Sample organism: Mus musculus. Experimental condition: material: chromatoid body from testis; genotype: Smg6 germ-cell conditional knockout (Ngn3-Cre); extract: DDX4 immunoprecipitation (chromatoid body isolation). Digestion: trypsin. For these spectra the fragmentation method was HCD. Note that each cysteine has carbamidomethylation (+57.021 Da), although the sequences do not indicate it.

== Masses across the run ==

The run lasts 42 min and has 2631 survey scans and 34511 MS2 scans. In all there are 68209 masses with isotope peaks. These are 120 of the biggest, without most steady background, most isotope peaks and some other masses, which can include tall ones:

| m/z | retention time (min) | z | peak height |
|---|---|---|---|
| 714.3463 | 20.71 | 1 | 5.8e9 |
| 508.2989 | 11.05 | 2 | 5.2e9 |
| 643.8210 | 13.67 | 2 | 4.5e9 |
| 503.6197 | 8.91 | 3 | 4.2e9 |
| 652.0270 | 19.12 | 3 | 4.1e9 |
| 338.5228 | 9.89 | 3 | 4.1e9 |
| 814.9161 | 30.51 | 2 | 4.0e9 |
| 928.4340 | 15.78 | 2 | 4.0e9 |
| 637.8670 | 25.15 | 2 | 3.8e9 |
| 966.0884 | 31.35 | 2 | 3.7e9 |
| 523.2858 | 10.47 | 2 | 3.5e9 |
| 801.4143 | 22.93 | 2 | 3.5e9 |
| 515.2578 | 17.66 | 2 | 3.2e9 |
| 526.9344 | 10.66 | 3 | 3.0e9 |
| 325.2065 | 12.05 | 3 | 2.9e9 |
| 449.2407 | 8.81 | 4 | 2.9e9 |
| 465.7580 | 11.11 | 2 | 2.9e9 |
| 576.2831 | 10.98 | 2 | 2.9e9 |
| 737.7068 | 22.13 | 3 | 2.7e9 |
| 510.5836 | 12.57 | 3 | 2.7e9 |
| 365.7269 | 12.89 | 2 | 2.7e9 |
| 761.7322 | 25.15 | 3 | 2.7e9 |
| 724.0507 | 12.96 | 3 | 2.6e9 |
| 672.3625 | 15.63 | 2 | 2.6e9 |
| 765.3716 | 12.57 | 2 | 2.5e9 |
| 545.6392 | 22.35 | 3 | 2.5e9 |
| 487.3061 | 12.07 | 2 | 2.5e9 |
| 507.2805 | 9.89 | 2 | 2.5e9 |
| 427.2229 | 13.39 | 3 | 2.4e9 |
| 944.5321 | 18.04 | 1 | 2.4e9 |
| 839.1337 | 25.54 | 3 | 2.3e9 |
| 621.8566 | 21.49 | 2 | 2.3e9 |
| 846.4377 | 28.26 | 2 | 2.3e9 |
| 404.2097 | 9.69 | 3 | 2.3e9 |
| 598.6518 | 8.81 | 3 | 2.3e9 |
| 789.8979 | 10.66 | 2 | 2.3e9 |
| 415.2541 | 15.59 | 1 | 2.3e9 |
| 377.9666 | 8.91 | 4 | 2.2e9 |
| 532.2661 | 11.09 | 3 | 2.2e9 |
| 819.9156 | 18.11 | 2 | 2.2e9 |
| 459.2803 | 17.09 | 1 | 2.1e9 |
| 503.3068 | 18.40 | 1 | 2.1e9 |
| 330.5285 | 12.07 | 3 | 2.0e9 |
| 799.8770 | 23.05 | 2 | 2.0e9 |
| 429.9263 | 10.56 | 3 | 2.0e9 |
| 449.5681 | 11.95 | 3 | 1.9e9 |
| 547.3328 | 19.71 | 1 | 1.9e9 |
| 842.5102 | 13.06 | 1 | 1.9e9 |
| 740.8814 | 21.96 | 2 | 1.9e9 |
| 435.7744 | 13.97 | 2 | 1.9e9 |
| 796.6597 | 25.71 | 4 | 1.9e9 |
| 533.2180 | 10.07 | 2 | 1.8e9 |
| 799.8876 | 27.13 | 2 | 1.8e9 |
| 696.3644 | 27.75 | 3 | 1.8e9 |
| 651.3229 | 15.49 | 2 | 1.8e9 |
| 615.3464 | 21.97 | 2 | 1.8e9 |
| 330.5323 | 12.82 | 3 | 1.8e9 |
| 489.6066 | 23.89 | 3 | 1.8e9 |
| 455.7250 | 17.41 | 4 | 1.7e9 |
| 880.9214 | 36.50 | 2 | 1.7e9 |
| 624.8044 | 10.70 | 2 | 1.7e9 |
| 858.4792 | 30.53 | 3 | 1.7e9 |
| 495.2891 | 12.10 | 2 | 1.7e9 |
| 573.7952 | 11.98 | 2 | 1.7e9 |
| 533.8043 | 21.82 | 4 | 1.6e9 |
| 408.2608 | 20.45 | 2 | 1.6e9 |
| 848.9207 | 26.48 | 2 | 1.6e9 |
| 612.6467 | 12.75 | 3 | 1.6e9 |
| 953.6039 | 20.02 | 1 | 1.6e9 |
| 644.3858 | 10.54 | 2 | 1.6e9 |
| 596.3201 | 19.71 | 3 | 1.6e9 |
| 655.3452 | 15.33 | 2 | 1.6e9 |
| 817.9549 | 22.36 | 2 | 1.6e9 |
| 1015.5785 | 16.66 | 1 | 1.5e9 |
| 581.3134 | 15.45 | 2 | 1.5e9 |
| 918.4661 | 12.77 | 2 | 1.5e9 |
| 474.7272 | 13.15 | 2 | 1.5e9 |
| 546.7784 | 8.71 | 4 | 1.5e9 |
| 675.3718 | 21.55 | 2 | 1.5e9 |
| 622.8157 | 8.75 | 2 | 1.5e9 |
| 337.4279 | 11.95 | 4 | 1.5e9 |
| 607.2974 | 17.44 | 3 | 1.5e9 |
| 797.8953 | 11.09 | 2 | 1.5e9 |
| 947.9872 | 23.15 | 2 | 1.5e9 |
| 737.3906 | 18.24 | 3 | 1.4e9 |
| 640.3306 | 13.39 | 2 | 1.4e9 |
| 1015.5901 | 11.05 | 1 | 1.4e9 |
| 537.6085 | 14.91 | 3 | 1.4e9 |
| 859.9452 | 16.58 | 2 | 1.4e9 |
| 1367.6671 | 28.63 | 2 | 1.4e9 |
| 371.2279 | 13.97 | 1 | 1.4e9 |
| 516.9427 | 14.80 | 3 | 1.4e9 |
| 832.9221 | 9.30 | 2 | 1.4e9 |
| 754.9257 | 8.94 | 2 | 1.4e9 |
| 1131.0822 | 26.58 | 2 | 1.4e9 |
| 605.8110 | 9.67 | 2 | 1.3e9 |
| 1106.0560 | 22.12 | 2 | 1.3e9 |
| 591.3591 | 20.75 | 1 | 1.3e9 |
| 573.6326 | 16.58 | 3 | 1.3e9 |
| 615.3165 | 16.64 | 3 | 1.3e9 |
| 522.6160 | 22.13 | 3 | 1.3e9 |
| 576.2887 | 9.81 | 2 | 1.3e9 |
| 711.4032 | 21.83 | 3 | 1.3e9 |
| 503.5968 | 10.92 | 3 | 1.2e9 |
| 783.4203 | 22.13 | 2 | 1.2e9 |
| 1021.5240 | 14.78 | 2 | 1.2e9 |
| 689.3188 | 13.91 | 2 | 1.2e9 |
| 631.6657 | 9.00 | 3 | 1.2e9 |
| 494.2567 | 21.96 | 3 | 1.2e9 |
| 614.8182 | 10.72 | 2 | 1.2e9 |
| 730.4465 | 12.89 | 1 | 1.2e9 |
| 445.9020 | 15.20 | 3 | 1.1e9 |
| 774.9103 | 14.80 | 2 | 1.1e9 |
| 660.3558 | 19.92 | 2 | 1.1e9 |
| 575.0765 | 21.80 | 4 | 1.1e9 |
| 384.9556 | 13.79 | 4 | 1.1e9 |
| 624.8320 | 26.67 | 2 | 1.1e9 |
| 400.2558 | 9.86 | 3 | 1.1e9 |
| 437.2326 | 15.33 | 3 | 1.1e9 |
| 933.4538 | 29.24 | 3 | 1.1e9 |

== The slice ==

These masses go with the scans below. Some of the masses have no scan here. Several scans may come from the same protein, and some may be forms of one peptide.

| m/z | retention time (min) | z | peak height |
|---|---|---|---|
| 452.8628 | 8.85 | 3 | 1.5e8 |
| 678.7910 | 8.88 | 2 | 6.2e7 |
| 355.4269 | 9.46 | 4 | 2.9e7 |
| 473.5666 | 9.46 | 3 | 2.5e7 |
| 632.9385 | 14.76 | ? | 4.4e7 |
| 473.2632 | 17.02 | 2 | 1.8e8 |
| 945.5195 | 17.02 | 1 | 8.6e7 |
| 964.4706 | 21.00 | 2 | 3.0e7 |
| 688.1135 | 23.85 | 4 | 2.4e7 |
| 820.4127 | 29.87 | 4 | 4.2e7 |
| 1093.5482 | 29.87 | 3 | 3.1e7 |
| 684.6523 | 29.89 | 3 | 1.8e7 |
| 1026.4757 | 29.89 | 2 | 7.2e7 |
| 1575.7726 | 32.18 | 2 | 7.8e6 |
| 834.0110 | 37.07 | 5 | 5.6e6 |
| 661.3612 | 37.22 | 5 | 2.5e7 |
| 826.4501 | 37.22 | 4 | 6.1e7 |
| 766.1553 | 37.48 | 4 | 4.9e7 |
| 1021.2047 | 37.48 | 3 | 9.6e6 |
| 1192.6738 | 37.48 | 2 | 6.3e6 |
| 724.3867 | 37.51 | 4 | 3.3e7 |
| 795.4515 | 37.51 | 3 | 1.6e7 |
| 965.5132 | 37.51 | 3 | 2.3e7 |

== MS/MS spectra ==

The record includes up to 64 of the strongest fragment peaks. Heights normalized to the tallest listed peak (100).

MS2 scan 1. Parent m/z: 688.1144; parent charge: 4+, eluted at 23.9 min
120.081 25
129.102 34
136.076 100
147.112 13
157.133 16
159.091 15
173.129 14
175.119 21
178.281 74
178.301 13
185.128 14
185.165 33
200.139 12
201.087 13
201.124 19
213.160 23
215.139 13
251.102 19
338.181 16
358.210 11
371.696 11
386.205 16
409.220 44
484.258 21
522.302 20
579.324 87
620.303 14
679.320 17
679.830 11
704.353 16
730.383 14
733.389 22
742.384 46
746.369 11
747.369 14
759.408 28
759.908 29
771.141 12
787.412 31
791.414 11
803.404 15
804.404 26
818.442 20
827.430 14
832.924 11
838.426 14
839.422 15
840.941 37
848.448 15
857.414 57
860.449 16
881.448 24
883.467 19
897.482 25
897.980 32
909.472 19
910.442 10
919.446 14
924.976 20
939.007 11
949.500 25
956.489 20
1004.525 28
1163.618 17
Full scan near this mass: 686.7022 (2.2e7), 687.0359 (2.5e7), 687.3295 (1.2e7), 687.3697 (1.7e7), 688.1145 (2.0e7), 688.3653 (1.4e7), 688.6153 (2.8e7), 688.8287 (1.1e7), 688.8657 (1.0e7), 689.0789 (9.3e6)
Putative IDs:
1. ASNLLLSHKNPDQVYLVDYGLAYR 99%
Protein: Serine/threonine-protein kinase VRK1 (Vrk1, Q80X41)
Fragment assignments:
ion	m/z
y1	175.12
y2	338.18
y3	409.22
y4	522.30
y5	579.32
y6	742.38
y6(2+)	371.70
y7	857.41
y8	956.49
y12(2+)	730.38
b4	386.21
b14(2+)	759.41
b15(2+)	840.94
b16(2+)	897.48
b18(2+)	1004.53
y14-H2O(2+)	827.43
b8-H2O	818.44
a4	358.21
int LA-CO	157.13
int LS-CO	173.13
int LA	185.13
int LV-CO	185.17
int LS	201.12
int LV	213.16
immonium Y	136.08
b14(2+)+i	759.91
b16(2+)+i	897.98

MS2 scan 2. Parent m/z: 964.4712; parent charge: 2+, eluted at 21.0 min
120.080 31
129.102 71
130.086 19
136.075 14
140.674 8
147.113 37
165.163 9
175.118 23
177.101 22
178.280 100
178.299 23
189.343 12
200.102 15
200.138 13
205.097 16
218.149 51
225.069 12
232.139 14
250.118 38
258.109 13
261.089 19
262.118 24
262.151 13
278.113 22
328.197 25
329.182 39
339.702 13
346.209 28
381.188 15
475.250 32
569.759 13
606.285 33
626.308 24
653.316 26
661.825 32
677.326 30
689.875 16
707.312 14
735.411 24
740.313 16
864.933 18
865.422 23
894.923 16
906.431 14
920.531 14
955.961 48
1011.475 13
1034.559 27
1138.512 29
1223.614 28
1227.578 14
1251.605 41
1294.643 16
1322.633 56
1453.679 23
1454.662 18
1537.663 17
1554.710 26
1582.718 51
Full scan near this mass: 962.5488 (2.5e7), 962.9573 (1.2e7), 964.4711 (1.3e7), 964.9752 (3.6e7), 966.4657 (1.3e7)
Putative IDs:
1. NYTGDRLNFGLAMEQAK 99%
Protein: Triokinase/FMN cyclase (Tkfc, Q8VC30)
Fragment assignments:
ion	m/z
y1	147.11
y2	218.15
y3	346.21
y4	475.25
y5	606.29
y6	677.33
b2	278.11
b6	707.31
b10	1138.51
b10(2+)	569.76
b11	1251.61
b11(2+)	626.31
b12	1322.63
b12(2+)	661.83
b13	1453.68
b14	1582.72
y1-H2O	129.10
y1-NH3	130.09
y2-H2O	200.14
y3-H2O	328.20
y3-NH3	329.18
b2-NH3	261.09
b12-NH3(2+)	653.32
a2	250.12
a11	1223.61
a12	1294.64
prec-NH3(2+)	955.96
int FG-CO	177.10
int QA	200.10
int FG	205.10
int EQ	258.11
int NF	262.12
immonium F	120.08
immonium Y	136.08

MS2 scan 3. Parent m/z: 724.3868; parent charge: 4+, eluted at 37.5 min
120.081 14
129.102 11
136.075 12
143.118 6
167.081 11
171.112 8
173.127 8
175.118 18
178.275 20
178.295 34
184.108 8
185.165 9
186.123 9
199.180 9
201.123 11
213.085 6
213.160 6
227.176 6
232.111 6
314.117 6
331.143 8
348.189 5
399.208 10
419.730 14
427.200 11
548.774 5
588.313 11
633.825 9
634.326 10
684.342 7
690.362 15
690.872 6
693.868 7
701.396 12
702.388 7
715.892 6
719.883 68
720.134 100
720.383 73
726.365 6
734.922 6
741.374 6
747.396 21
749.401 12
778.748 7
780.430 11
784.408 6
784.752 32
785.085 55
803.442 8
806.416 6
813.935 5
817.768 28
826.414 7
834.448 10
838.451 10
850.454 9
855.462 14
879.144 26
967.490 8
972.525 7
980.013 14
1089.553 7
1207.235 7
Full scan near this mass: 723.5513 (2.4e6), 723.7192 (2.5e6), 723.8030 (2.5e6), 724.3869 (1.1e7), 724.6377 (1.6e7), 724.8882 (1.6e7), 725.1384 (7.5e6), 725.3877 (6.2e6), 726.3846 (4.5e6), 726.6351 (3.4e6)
Putative IDs:
1. QMALVLDRICTTLIGLEEHLNALDR 99%
Protein: Triokinase/FMN cyclase (Tkfc, Q8VC30)
Fragment assignments:
ion	m/z
y1	175.12
y5	588.31
y6	701.40
y7	838.45
y7(2+)	419.73
y8	967.49
y9(2+)	548.77
y11(2+)	633.83
y12(2+)	690.36
y20(3+)	784.75
y21(3+)	817.77
y22(3+)	855.46
y23(3+)	879.14
b3	331.14
b3-NH3	314.12
b4-NH3	427.20
b13-H2O(2+)	749.40
b15-H2O(2+)	834.45
a2	232.11
prec-H2O(4+)	719.88
prec-NH3(4+)	720.13
int IG-CO	143.12
int IG	171.11
int LV-CO	185.17
int LI-CO	199.18
int LV	213.16
int LI	227.18
y11(2+)+i	634.33
prec-NH3(4+)+i	720.38
y20(3+)+i	785.09

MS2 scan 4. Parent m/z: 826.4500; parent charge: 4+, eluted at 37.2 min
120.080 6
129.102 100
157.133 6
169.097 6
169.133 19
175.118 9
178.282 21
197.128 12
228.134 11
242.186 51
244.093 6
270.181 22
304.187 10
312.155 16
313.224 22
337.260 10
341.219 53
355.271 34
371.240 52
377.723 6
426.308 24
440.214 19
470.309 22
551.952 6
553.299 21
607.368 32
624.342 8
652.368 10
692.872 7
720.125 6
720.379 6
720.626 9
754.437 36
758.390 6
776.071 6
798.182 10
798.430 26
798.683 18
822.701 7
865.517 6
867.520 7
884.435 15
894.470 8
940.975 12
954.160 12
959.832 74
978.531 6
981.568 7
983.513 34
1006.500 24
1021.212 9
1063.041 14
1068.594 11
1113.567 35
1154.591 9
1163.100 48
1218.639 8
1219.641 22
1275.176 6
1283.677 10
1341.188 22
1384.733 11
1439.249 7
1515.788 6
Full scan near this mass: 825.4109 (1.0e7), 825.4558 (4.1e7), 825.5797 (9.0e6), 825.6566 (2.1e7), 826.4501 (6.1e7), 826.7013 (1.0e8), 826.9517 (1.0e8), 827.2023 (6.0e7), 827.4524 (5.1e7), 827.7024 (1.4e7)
Putative IDs:
1. IKIAPVDQIVTLMLDHMTNTSNIFHVPVR 99%
Protein: Triokinase/FMN cyclase (Tkfc, Q8VC30)
Fragment assignments:
ion	m/z
y1	175.12
y3	371.24
y4	470.31
y5	607.37
y5(2+)	304.19
y6	754.44
y6(2+)	377.72
y7	867.52
y8	981.57
y9	1068.59
y11	1283.68
y12	1384.73
y12(2+)	692.87
y13	1515.79
y13(2+)	758.39
y15(2+)	884.44
y16(2+)	940.98
y17(2+)	1006.50
y18(2+)	1063.04
y19(2+)	1113.57
y20(2+)	1163.10
y21(2+)	1219.64
y23(2+)	1341.19
y23(3+)	894.47
y25(2+)	1439.25
y25(3+)	959.83
y26(3+)	983.51
y27(3+)	1021.21
y28(4+)	798.18
b2	242.19
b3	355.27
b4	426.31
b8	865.52
b22(2+)	1218.64
b23(2+)	1275.18
y20-NH3(2+)	1154.59
b3-H2O	337.26
b3-H2O(2+)	169.13
int AP	169.10
int PV	197.13
int NI	228.13
int DQ	244.09
int PVD	312.16
int KIA	313.22
int QIV	341.22
int PVDQ	440.21
int PVDQI	553.30
int PVDQIV	652.37
immonium F	120.08
y28(4+)+i	798.43
y28(4+)+2i	798.68

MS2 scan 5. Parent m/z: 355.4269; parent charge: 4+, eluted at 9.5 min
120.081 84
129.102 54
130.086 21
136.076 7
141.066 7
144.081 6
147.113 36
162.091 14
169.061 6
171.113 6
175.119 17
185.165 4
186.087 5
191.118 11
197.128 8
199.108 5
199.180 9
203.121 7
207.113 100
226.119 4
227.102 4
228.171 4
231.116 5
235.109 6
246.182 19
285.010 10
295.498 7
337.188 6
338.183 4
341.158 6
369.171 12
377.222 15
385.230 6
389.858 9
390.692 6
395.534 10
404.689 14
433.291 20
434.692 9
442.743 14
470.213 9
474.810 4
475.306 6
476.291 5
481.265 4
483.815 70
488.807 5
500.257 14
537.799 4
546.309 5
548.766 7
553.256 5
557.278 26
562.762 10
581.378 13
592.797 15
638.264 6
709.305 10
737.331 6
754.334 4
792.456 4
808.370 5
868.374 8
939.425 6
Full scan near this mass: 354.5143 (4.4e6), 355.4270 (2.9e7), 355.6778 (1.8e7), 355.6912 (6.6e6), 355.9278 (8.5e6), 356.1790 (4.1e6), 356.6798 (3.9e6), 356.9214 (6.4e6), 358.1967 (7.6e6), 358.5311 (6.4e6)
Putative IDs:
1. SFANDDRHVMVK 99%
Protein: Spermatid perinuclear RNA-binding protein (Strbp, Q91WM1)
Fragment assignments:
ion	m/z
y1	147.11
y2	246.18
y3	377.22
y4	476.29
y6(2+)	385.23
y7(2+)	442.74
y7(3+)	295.50
y8(2+)	500.26
y9(2+)	557.28
y10(2+)	592.80
y10(3+)	395.53
b2	235.11
y1-H2O	129.10
y1-NH3	130.09
y2-H2O	228.17
y9-NH3(2+)	548.77
a2	207.11
int AN	186.09
int VM-CO	203.12
int VM	231.12
immonium F	120.08

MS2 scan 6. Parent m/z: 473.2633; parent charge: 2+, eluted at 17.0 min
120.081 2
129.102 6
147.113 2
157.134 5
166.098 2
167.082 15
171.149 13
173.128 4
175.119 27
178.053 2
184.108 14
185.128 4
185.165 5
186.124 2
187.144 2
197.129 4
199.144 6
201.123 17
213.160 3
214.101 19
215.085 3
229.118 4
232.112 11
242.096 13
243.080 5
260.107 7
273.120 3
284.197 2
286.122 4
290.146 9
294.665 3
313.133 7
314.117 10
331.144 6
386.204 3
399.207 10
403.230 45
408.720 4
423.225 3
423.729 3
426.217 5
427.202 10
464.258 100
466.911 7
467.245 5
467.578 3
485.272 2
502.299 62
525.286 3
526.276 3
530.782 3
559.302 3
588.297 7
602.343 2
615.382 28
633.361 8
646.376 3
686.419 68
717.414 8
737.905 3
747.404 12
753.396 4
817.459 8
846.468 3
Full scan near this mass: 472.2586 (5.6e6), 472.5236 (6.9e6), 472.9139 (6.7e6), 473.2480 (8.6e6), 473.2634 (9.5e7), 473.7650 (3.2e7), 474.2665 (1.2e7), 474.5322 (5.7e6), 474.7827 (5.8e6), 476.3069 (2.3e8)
Putative IDs:
1. QMALVLDR 99%
Protein: Triokinase/FMN cyclase (Tkfc, Q8VC30)
Fragment assignments:
ion	m/z
y1	175.12
y2	290.15
y3	403.23
y4	502.30
y5	615.38
y6	686.42
y7	817.46
b2	260.11
b3	331.14
y2-NH3	273.12
y3-NH3	386.20
y4-NH3	485.27
b2-H2O	242.10
b2-NH3	243.08
b3-H2O	313.13
b3-NH3	314.12
b4-H2O	426.22
b4-NH3	427.20
b5-H2O	525.29
b7-H2O	753.40
a2	232.11
prec-H2O(2+)	464.26
int AL-CO	157.13
int AL	185.13
int LV-CO	185.17
int LD-CO	201.12
int LV	213.16
int LD	229.12
int ALV	284.20

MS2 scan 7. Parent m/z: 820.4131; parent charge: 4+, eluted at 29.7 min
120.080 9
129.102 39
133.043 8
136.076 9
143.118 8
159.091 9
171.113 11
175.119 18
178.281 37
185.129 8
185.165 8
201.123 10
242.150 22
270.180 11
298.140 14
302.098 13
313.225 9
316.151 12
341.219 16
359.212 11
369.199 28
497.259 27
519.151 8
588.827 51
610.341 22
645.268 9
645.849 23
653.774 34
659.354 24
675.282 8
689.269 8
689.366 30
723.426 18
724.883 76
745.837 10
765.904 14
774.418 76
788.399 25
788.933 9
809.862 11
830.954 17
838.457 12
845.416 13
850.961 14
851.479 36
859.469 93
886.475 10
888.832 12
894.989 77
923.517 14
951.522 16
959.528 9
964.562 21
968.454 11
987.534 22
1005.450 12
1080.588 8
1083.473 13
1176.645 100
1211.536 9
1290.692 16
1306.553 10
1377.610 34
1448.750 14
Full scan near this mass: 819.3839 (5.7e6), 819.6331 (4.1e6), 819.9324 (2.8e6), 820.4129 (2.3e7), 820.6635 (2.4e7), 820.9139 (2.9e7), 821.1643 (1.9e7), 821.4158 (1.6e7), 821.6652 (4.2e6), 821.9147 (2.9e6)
Putative IDs:
1. KMVNSVEGCADDALAGLVASNPDLQLLQGHR 99%
Protein: Triokinase/FMN cyclase (Tkfc, Q8VC30)
Fragment assignments:
ion	m/z
y1	175.12
y3	369.20
y4	497.26
y5	610.34
y6	723.43
y7	851.48
y8	964.56
y10	1176.65
y10(2+)	588.83
y11	1290.69
y11(2+)	645.85
y12(2+)	689.37
y13	1448.75
y13(2+)	724.88
y14(2+)	774.42
y15(2+)	830.95
y16(2+)	859.47
y17(2+)	894.99
y18(2+)	951.52
b3	359.21
b6	659.35
b7	788.40
b8	845.42
b9	1005.45
b12	1306.55
b12(2+)	653.77
b14(2+)	745.84
b16(2+)	809.86
y14-NH3(2+)	765.90
y16-NH3(2+)	850.96
y17-NH3(2+)	886.48
b12-NH3(2+)	645.27
int GL-CO	143.12
int GL	171.11
int AL	185.13
int LQ	242.15
int GLV	270.18
int SVE-H2O	298.14
int ADD	302.10
int SVE	316.15
int AGLV	341.22
immonium C(cam)	133.04

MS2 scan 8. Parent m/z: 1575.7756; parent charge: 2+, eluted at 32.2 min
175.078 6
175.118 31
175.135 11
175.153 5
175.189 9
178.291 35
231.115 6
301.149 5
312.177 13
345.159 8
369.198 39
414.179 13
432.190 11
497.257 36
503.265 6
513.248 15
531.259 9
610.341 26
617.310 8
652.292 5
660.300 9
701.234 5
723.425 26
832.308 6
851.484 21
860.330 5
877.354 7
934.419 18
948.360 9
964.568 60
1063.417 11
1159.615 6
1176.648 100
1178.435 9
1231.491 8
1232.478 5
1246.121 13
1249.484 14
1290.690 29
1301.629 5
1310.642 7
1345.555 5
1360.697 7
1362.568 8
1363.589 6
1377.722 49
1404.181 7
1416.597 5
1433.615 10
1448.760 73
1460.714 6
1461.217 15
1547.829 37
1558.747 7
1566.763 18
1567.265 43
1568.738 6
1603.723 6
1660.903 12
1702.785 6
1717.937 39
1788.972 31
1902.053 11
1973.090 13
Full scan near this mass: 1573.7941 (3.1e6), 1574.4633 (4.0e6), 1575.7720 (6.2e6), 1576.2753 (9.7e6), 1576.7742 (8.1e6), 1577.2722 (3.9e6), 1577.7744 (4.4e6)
Against scan 7, this peptide measures about 128.09 Da lighter. Shared peaks include scan 7's y4, y5, y6, y7, y8, y10, y11 and y13. Moved by the same mass: scan 7's b6 to 531.26 (b5 here), b7 to 660.30 (b6 here), b9 to 877.35 (b8 here).
Putative IDs:
1. MVNSVEGCADDALAGLVASNPDLQLLQGHR 99%
Protein: Triokinase/FMN cyclase (Tkfc, Q8VC30)
Fragment assignments:
ion	m/z
y1	175.12
y2	312.18
y3	369.20
y4	497.26
y5	610.34
y6	723.43
y7	851.48
y8	964.57
y10	1176.65
y11	1290.69
y12	1377.72
y13	1448.76
y14	1547.83
y15	1660.90
y16	1717.94
y17	1788.97
y18	1902.05
y19	1973.09
y24(2+)	1246.12
y25(2+)	1310.64
y28(2+)	1460.71
b2	231.12
b3	345.16
b4	432.19
b5	531.26
b6	660.30
b8	877.35
b10	1063.42
b11	1178.44
b12	1249.48
b13	1362.57
b14	1433.62
b17	1702.79
y10-NH3	1159.62
y12-NH3	1360.70
y25-H2O(2+)	1301.63
b4-H2O	414.18
b5-H2O	513.25
b8-NH3	860.33
a5	503.27
prec-H2O(2+)	1566.76
prec-NH3(2+)	1567.27
int VNS	301.15
y28(2+)+i	1461.22

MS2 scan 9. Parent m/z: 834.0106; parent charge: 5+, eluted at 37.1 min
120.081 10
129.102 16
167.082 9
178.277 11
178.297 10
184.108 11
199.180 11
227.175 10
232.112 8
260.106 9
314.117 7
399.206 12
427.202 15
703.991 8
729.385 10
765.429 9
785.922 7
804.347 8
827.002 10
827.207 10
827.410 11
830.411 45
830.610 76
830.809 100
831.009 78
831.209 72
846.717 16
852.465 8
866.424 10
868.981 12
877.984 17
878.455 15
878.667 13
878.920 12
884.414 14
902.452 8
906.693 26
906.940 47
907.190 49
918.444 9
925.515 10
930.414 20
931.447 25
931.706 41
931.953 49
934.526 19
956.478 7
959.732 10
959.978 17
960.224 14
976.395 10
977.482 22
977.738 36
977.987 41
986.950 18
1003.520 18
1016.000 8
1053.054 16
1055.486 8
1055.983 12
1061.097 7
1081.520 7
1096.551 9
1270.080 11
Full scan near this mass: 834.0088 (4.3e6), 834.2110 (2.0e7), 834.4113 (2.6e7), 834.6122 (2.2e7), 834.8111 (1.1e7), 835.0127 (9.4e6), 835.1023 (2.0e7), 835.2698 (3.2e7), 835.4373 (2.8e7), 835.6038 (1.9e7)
Putative IDs:
1. QMALVLDRICTTLIGLEEHLNALDRAAGDGDCGSTHSR 60%
2. something unlisted 40%
Protein: Triokinase/FMN cyclase (Tkfc, Q8VC30), if the peptide is right
Fragment assignments:
ion	m/z
y3	399.21
y7	804.35
y9	976.40
y18(2+)	930.41
y19(2+)	986.95
y20(2+)	1055.49
y20(3+)	703.99
y24(3+)	846.72
y25(3+)	884.41
b2	260.11
b3-NH3	314.12
b4-NH3	427.20
a2	232.11
prec-H2O(5+)	830.41
prec-NH3(5+)	830.61
prec-NH3(5+)+i	830.81
prec-NH3(5+)+2i	831.01
prec-NH3(5+)+3i	831.21
y20(2+)+i	1055.98

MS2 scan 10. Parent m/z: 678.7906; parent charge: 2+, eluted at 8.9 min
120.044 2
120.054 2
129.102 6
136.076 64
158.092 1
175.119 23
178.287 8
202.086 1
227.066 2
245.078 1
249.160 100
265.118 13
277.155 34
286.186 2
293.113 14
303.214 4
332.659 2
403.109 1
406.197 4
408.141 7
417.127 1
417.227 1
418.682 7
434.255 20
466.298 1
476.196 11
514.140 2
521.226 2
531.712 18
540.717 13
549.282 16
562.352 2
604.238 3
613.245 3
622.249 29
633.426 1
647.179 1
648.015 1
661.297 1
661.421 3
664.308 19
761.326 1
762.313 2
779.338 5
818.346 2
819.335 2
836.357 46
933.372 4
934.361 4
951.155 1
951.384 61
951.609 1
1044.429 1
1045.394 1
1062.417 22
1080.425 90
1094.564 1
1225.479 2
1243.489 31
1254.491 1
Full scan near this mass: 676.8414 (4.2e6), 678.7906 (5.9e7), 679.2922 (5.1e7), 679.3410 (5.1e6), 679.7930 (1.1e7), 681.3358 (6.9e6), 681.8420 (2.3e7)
Putative IDs:
1. IYEDGDDDMKR 99%
Protein: Calcyclin-binding protein (Cacybp, Q9CXW3)
Fragment assignments:
ion	m/z
y1	175.12
y2	303.21
y3	434.26
y4	549.28
y5	664.31
y5(2+)	332.66
y6	779.34
y7	836.36
y7(2+)	418.68
y8	951.38
y8(2+)	476.20
y9	1080.43
y9(2+)	540.72
y10	1243.49
y10(2+)	622.25
b2	277.16
b3	406.20
b4	521.23
y1-NH3	158.09
y2-NH3	286.19
y3-NH3	417.23
y6-H2O	761.33
y6-NH3	762.31
y7-H2O	818.35
y7-NH3	819.34
y8-H2O	933.37
y8-NH3	934.36
y9-H2O	1062.42
y9-H2O(2+)	531.71
y10-H2O	1225.48
y10-H2O(2+)	613.25
a2	249.16
int ED-H2O	227.07
int ED	245.08
int YE-CO	265.12
int YE	293.11
int DGDD	403.11
int YED	408.14
int EDGD	417.13
immonium Y	136.08

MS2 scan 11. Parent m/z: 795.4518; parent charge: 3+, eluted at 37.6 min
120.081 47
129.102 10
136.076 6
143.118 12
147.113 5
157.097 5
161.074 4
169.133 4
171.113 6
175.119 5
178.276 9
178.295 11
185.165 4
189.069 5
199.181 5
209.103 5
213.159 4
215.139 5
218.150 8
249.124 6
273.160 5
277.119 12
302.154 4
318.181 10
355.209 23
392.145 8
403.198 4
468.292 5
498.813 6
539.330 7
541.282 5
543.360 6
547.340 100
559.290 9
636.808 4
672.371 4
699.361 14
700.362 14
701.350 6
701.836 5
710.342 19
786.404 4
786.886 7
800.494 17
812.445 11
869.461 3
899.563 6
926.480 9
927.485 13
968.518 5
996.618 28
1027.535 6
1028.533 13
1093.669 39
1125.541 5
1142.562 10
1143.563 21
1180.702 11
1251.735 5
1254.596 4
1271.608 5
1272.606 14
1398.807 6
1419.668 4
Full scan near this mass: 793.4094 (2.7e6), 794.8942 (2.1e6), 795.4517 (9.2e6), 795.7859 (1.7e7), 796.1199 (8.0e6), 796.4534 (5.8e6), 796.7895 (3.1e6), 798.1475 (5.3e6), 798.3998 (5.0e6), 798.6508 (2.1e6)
Putative IDs:
1. GMLTGVIAGSVFASPPVGSILAAIR 99%
Protein: Triokinase/FMN cyclase (Tkfc, Q8VC30)
Fragment assignments:
ion	m/z
y1	175.12
y5	543.36
y8	800.49
y9	899.56
y10	996.62
y10(2+)	498.81
y11	1093.67
y11(2+)	547.34
y12	1180.70
y13	1251.74
y14	1398.81
b2	189.07
b3	302.15
b4	403.20
b6	559.29
b7	672.37
b6-H2O	541.28
b10-H2O	869.46
b11-H2O	968.52
a2	161.07
int GV-CO	129.10
int GV	157.10
int VI-CO	185.17
int VI	213.16
int LT	215.14
int VFA	318.18
immonium F	120.08

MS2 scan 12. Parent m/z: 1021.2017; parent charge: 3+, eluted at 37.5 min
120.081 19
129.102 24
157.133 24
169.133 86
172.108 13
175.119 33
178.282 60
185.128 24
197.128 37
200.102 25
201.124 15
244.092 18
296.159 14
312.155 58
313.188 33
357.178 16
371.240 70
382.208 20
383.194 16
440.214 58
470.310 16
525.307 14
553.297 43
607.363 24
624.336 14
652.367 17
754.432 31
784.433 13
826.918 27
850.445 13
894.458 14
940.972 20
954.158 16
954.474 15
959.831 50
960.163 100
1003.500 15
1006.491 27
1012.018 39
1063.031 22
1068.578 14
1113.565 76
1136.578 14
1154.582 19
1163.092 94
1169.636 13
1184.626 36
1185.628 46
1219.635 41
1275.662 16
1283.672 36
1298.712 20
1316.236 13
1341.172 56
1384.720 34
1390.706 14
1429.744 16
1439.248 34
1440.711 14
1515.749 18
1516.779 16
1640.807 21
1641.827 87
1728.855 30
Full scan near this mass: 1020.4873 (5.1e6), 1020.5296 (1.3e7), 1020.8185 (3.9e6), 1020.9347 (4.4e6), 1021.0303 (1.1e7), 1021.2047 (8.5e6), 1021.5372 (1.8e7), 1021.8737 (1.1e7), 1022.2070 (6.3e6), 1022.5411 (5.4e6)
Relative to scan 4, the neutral mass is about 241.19 Da lighter. Shared peaks include scan 4's y17(2+), y18(2+), y19(2+), y20(2+), y21(2+), y23(2+), y25(2+) and y25(3+). Shifted by that mass, divided by the ion's charge: that scan's b8 to 624.34 (b6 here), b23(2+) to 1154.58 (b21(2+) here).
Putative IDs:
1. IAPVDQIVTLMLDHMTNTSNIFHVPVR 99%
Protein: Triokinase/FMN cyclase (Tkfc, Q8VC30)
Fragment assignments:
ion	m/z
y1	175.12
y3	371.24
y4	470.31
y5	607.36
y6	754.43
y9	1068.58
y10	1169.64
y11	1283.67
y12	1384.72
y13	1515.75
y14(2+)	826.92
y16(2+)	940.97
y17(2+)	1006.49
y18(2+)	1063.03
y19(2+)	1113.57
y20(2+)	1163.09
y21(2+)	1219.64
y23(2+)	1341.17
y24(2+)	1390.71
y25(2+)	1439.25
y25(3+)	959.83
b2	185.13
b6	624.34
b21(2+)	1154.58
a2	157.13
int PV-CO	169.13
int PV	197.13
int VT	201.12
int DQ	244.09
int PVD	312.16
int DQI	357.18
int APVD	383.19
int PVDQ	440.21
int PVDQI	553.30
int PVDQIV	652.37
immonium F	120.08
y25(3+)+i	960.16

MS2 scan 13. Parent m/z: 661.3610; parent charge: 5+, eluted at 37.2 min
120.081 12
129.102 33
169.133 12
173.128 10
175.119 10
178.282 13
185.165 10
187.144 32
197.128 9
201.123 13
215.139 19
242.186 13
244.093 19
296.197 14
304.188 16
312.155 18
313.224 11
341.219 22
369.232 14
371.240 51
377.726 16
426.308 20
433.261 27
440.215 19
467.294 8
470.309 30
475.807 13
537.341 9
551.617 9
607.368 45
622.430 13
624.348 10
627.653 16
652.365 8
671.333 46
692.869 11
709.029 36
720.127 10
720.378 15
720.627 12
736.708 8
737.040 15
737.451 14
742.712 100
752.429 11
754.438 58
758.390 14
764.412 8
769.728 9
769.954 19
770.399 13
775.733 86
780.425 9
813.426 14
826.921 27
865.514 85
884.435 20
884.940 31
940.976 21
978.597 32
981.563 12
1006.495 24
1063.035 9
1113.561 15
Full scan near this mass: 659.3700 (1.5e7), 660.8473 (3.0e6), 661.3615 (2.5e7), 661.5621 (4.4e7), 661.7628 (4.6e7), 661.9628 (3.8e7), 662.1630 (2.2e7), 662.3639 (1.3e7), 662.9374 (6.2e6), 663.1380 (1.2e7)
The same neutral mass as scan 4, at another charge and at about the same time. Shared peaks include scan 4's y8, y12(2+), y13(2+), y15(2+), y16(2+), y17(2+), y18(2+) and y19(2+).
Putative IDs:
1. IKIAPVDQIVTLMLDHMTNTSNIFHVPVR 98%
Protein: Triokinase/FMN cyclase (Tkfc, Q8VC30)
Fragment assignments:
ion	m/z
y1	175.12
y3	371.24
y4	470.31
y5	607.37
y5(2+)	304.19
y6	754.44
y6(2+)	377.73
y8	981.56
y12(2+)	692.87
y13(2+)	758.39
y14(2+)	826.92
y14(3+)	551.62
y15(2+)	884.44
y16(2+)	940.98
y16(3+)	627.65
y17(2+)	1006.50
y17(3+)	671.33
y18(2+)	1063.04
y18(3+)	709.03
y19(2+)	1113.56
y19(3+)	742.71
y20(3+)	775.73
y21(3+)	813.43
b2	242.19
b4	426.31
b6	622.43
b7	737.45
b7(2+)	369.23
b8	865.51
b8(2+)	433.26
b9	978.60
b3-H2O(2+)	169.13
int VT-CO	173.13
int TL-CO	187.14
int PV	197.13
int VT	201.12
int TL	215.14
int DQ	244.09
int VPV	296.20
int PVD	312.16
int KIA	313.22
int QIV	341.22
int PVDQ	440.22
int PVDQIV	652.37
immonium F	120.08
y15(2+)+i	884.94

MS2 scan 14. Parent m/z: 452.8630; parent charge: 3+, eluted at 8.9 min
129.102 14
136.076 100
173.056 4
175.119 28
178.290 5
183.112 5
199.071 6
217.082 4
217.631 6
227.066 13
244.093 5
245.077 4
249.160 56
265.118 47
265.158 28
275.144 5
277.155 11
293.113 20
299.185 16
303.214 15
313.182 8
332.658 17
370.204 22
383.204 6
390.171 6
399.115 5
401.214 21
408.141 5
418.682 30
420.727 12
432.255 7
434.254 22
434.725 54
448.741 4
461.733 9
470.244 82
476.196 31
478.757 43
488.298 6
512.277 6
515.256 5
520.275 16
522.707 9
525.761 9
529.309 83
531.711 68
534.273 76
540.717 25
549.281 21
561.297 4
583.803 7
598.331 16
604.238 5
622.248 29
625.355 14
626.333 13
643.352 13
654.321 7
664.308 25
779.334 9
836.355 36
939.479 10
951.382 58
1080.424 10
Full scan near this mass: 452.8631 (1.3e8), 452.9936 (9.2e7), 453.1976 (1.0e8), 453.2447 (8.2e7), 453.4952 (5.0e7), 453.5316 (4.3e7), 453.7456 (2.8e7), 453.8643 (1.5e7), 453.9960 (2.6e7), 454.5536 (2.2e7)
The same neutral mass as scan 10, in a different charge state and at about the same time. Recurring here: that scan's y6, y7, y7(2+), y8, y8(2+), y9, y9(2+) and y10(2+).
Putative IDs:
1. IYEDGDDDMKR 99%
Protein: Calcyclin-binding protein (Cacybp, Q9CXW3)
Fragment assignments:
ion	m/z
y1	175.12
y2	303.21
y3	434.25
y3(2+)	217.63
y4	549.28
y4(2+)	275.14
y5	664.31
y5(2+)	332.66
y6	779.33
y6(2+)	390.17
y7	836.36
y7(2+)	418.68
y8	951.38
y8(2+)	476.20
y9	1080.42
y9(2+)	540.72
y10(2+)	622.25
b2	277.16
y9-H2O(2+)	531.71
a2	249.16
int DG	173.06
int ED-CO	217.08
int ED-H2O	227.07
int ED	245.08
int YE-CO	265.12
int YE	293.11
int YED	408.14
immonium Y	136.08
Probable second peptide in the scan: LRAFHNEAQVNPERK (4+), giving y3 432.26, b4 488.30, y4 529.31, b5 625.36, y5 643.35, b8 939.48

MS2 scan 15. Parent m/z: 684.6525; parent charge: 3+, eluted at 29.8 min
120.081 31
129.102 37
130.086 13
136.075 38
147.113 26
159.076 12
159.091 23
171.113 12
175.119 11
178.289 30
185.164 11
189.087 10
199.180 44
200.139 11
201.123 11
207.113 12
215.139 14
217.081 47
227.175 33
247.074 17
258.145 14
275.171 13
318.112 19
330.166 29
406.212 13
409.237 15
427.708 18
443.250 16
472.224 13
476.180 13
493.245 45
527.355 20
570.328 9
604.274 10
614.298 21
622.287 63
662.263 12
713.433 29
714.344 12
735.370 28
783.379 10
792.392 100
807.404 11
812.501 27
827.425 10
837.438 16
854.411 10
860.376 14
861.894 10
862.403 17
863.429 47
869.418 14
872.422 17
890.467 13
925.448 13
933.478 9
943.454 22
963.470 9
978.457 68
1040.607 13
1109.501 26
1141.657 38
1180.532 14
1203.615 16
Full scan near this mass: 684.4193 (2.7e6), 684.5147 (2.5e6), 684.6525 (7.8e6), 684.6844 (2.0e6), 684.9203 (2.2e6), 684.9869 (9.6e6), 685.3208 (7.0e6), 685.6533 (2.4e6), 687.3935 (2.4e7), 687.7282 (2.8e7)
Putative IDs:
1. TDLPTWSAAMDAGLESMQK 99%
Protein: Triokinase/FMN cyclase (Tkfc, Q8VC30)
Fragment assignments:
ion	m/z
y1	147.11
y2	275.17
y3	406.21
y4	493.25
y5	622.29
y6	735.37
y7	792.39
y8	863.43
y9	978.46
y10	1109.50
y11	1180.53
y16(2+)	861.89
b2	217.08
b3	330.17
b6	714.34
b8	872.42
b9	943.45
y1-H2O	129.10
y1-NH3	130.09
y2-NH3	258.15
y5-H2O	604.27
b8-H2O	854.41
b9-H2O	925.45
a2	189.09
int SA	159.08
int GL	171.11
int MD	247.07
int AMD	318.11
int ESMQ	476.18
int PTWSAA	614.30
immonium W	159.09
y16(2+)+i	862.40
Probable second peptide in the scan: ILTDIVWPVIAK (2+), giving b2 227.18, b4 443.25, y5 527.36, y6 713.43, y7 812.50, y9 1040.61, y10 1141.66

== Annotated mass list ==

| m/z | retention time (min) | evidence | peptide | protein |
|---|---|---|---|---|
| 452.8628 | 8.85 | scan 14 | IYEDGDDDMKR | Cacybp |
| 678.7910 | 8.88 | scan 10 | IYEDGDDDMKR | Cacybp |
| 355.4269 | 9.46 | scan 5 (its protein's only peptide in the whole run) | SFANDDRHVMVK | Strbp (rests on one peptide) |
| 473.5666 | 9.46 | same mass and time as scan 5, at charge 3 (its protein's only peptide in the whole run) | SFANDDRHVMVK | Strbp (rests on one peptide) |
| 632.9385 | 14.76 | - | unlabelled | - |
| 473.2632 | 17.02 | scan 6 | QMALVLDR | Tkfc |
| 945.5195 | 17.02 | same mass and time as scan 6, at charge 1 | QMALVLDR | Tkfc |
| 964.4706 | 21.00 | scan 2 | NYTGDRLNFGLAMEQAK | Tkfc |
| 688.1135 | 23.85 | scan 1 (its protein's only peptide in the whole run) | ASNLLLSHKNPDQVYLVDYGLAYR | Vrk1 (rests on one peptide) |
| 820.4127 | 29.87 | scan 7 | KMVNSVEGCADDALAGLVASNPDLQLLQGHR | Tkfc |
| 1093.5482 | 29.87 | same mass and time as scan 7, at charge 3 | KMVNSVEGCADDALAGLVASNPDLQLLQGHR | Tkfc |
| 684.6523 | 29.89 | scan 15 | TDLPTWSAAMDAGLESMQK | Tkfc |
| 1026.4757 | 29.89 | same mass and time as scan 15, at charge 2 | TDLPTWSAAMDAGLESMQK | Tkfc |
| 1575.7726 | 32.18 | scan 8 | MVNSVEGCADDALAGLVASNPDLQLLQGHR | Tkfc |
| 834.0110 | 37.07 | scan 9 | QMALVLDRICTTLIGLEEHLNALDRAAGDGDCGSTHSR (uncertain) | Tkfc, if the peptide is right |
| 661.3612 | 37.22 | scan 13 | IKIAPVDQIVTLMLDHMTNTSNIFHVPVR | Tkfc |
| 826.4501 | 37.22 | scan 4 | IKIAPVDQIVTLMLDHMTNTSNIFHVPVR | Tkfc |
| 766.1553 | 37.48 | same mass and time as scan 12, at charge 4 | IAPVDQIVTLMLDHMTNTSNIFHVPVR | Tkfc |
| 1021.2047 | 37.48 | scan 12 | IAPVDQIVTLMLDHMTNTSNIFHVPVR | Tkfc |
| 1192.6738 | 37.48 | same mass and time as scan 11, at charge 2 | GMLTGVIAGSVFASPPVGSILAAIR | Tkfc |
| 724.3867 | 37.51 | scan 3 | QMALVLDRICTTLIGLEEHLNALDR | Tkfc |
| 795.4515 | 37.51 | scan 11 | GMLTGVIAGSVFASPPVGSILAAIR | Tkfc |
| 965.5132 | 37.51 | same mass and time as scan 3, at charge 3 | QMALVLDRICTTLIGLEEHLNALDR | Tkfc |

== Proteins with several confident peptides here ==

- Scans 2, 3, 4, 6, 7, 8, 11, 12, 13 and 15: 9 peptides of Triokinase/FMN cyclase (Tkfc, Q8VC30). These scans cover residues 5-35, 70-94, 110-126, 229-257, 373-397 and 466-484 of its 578 residues. Scan 9 may belong here too.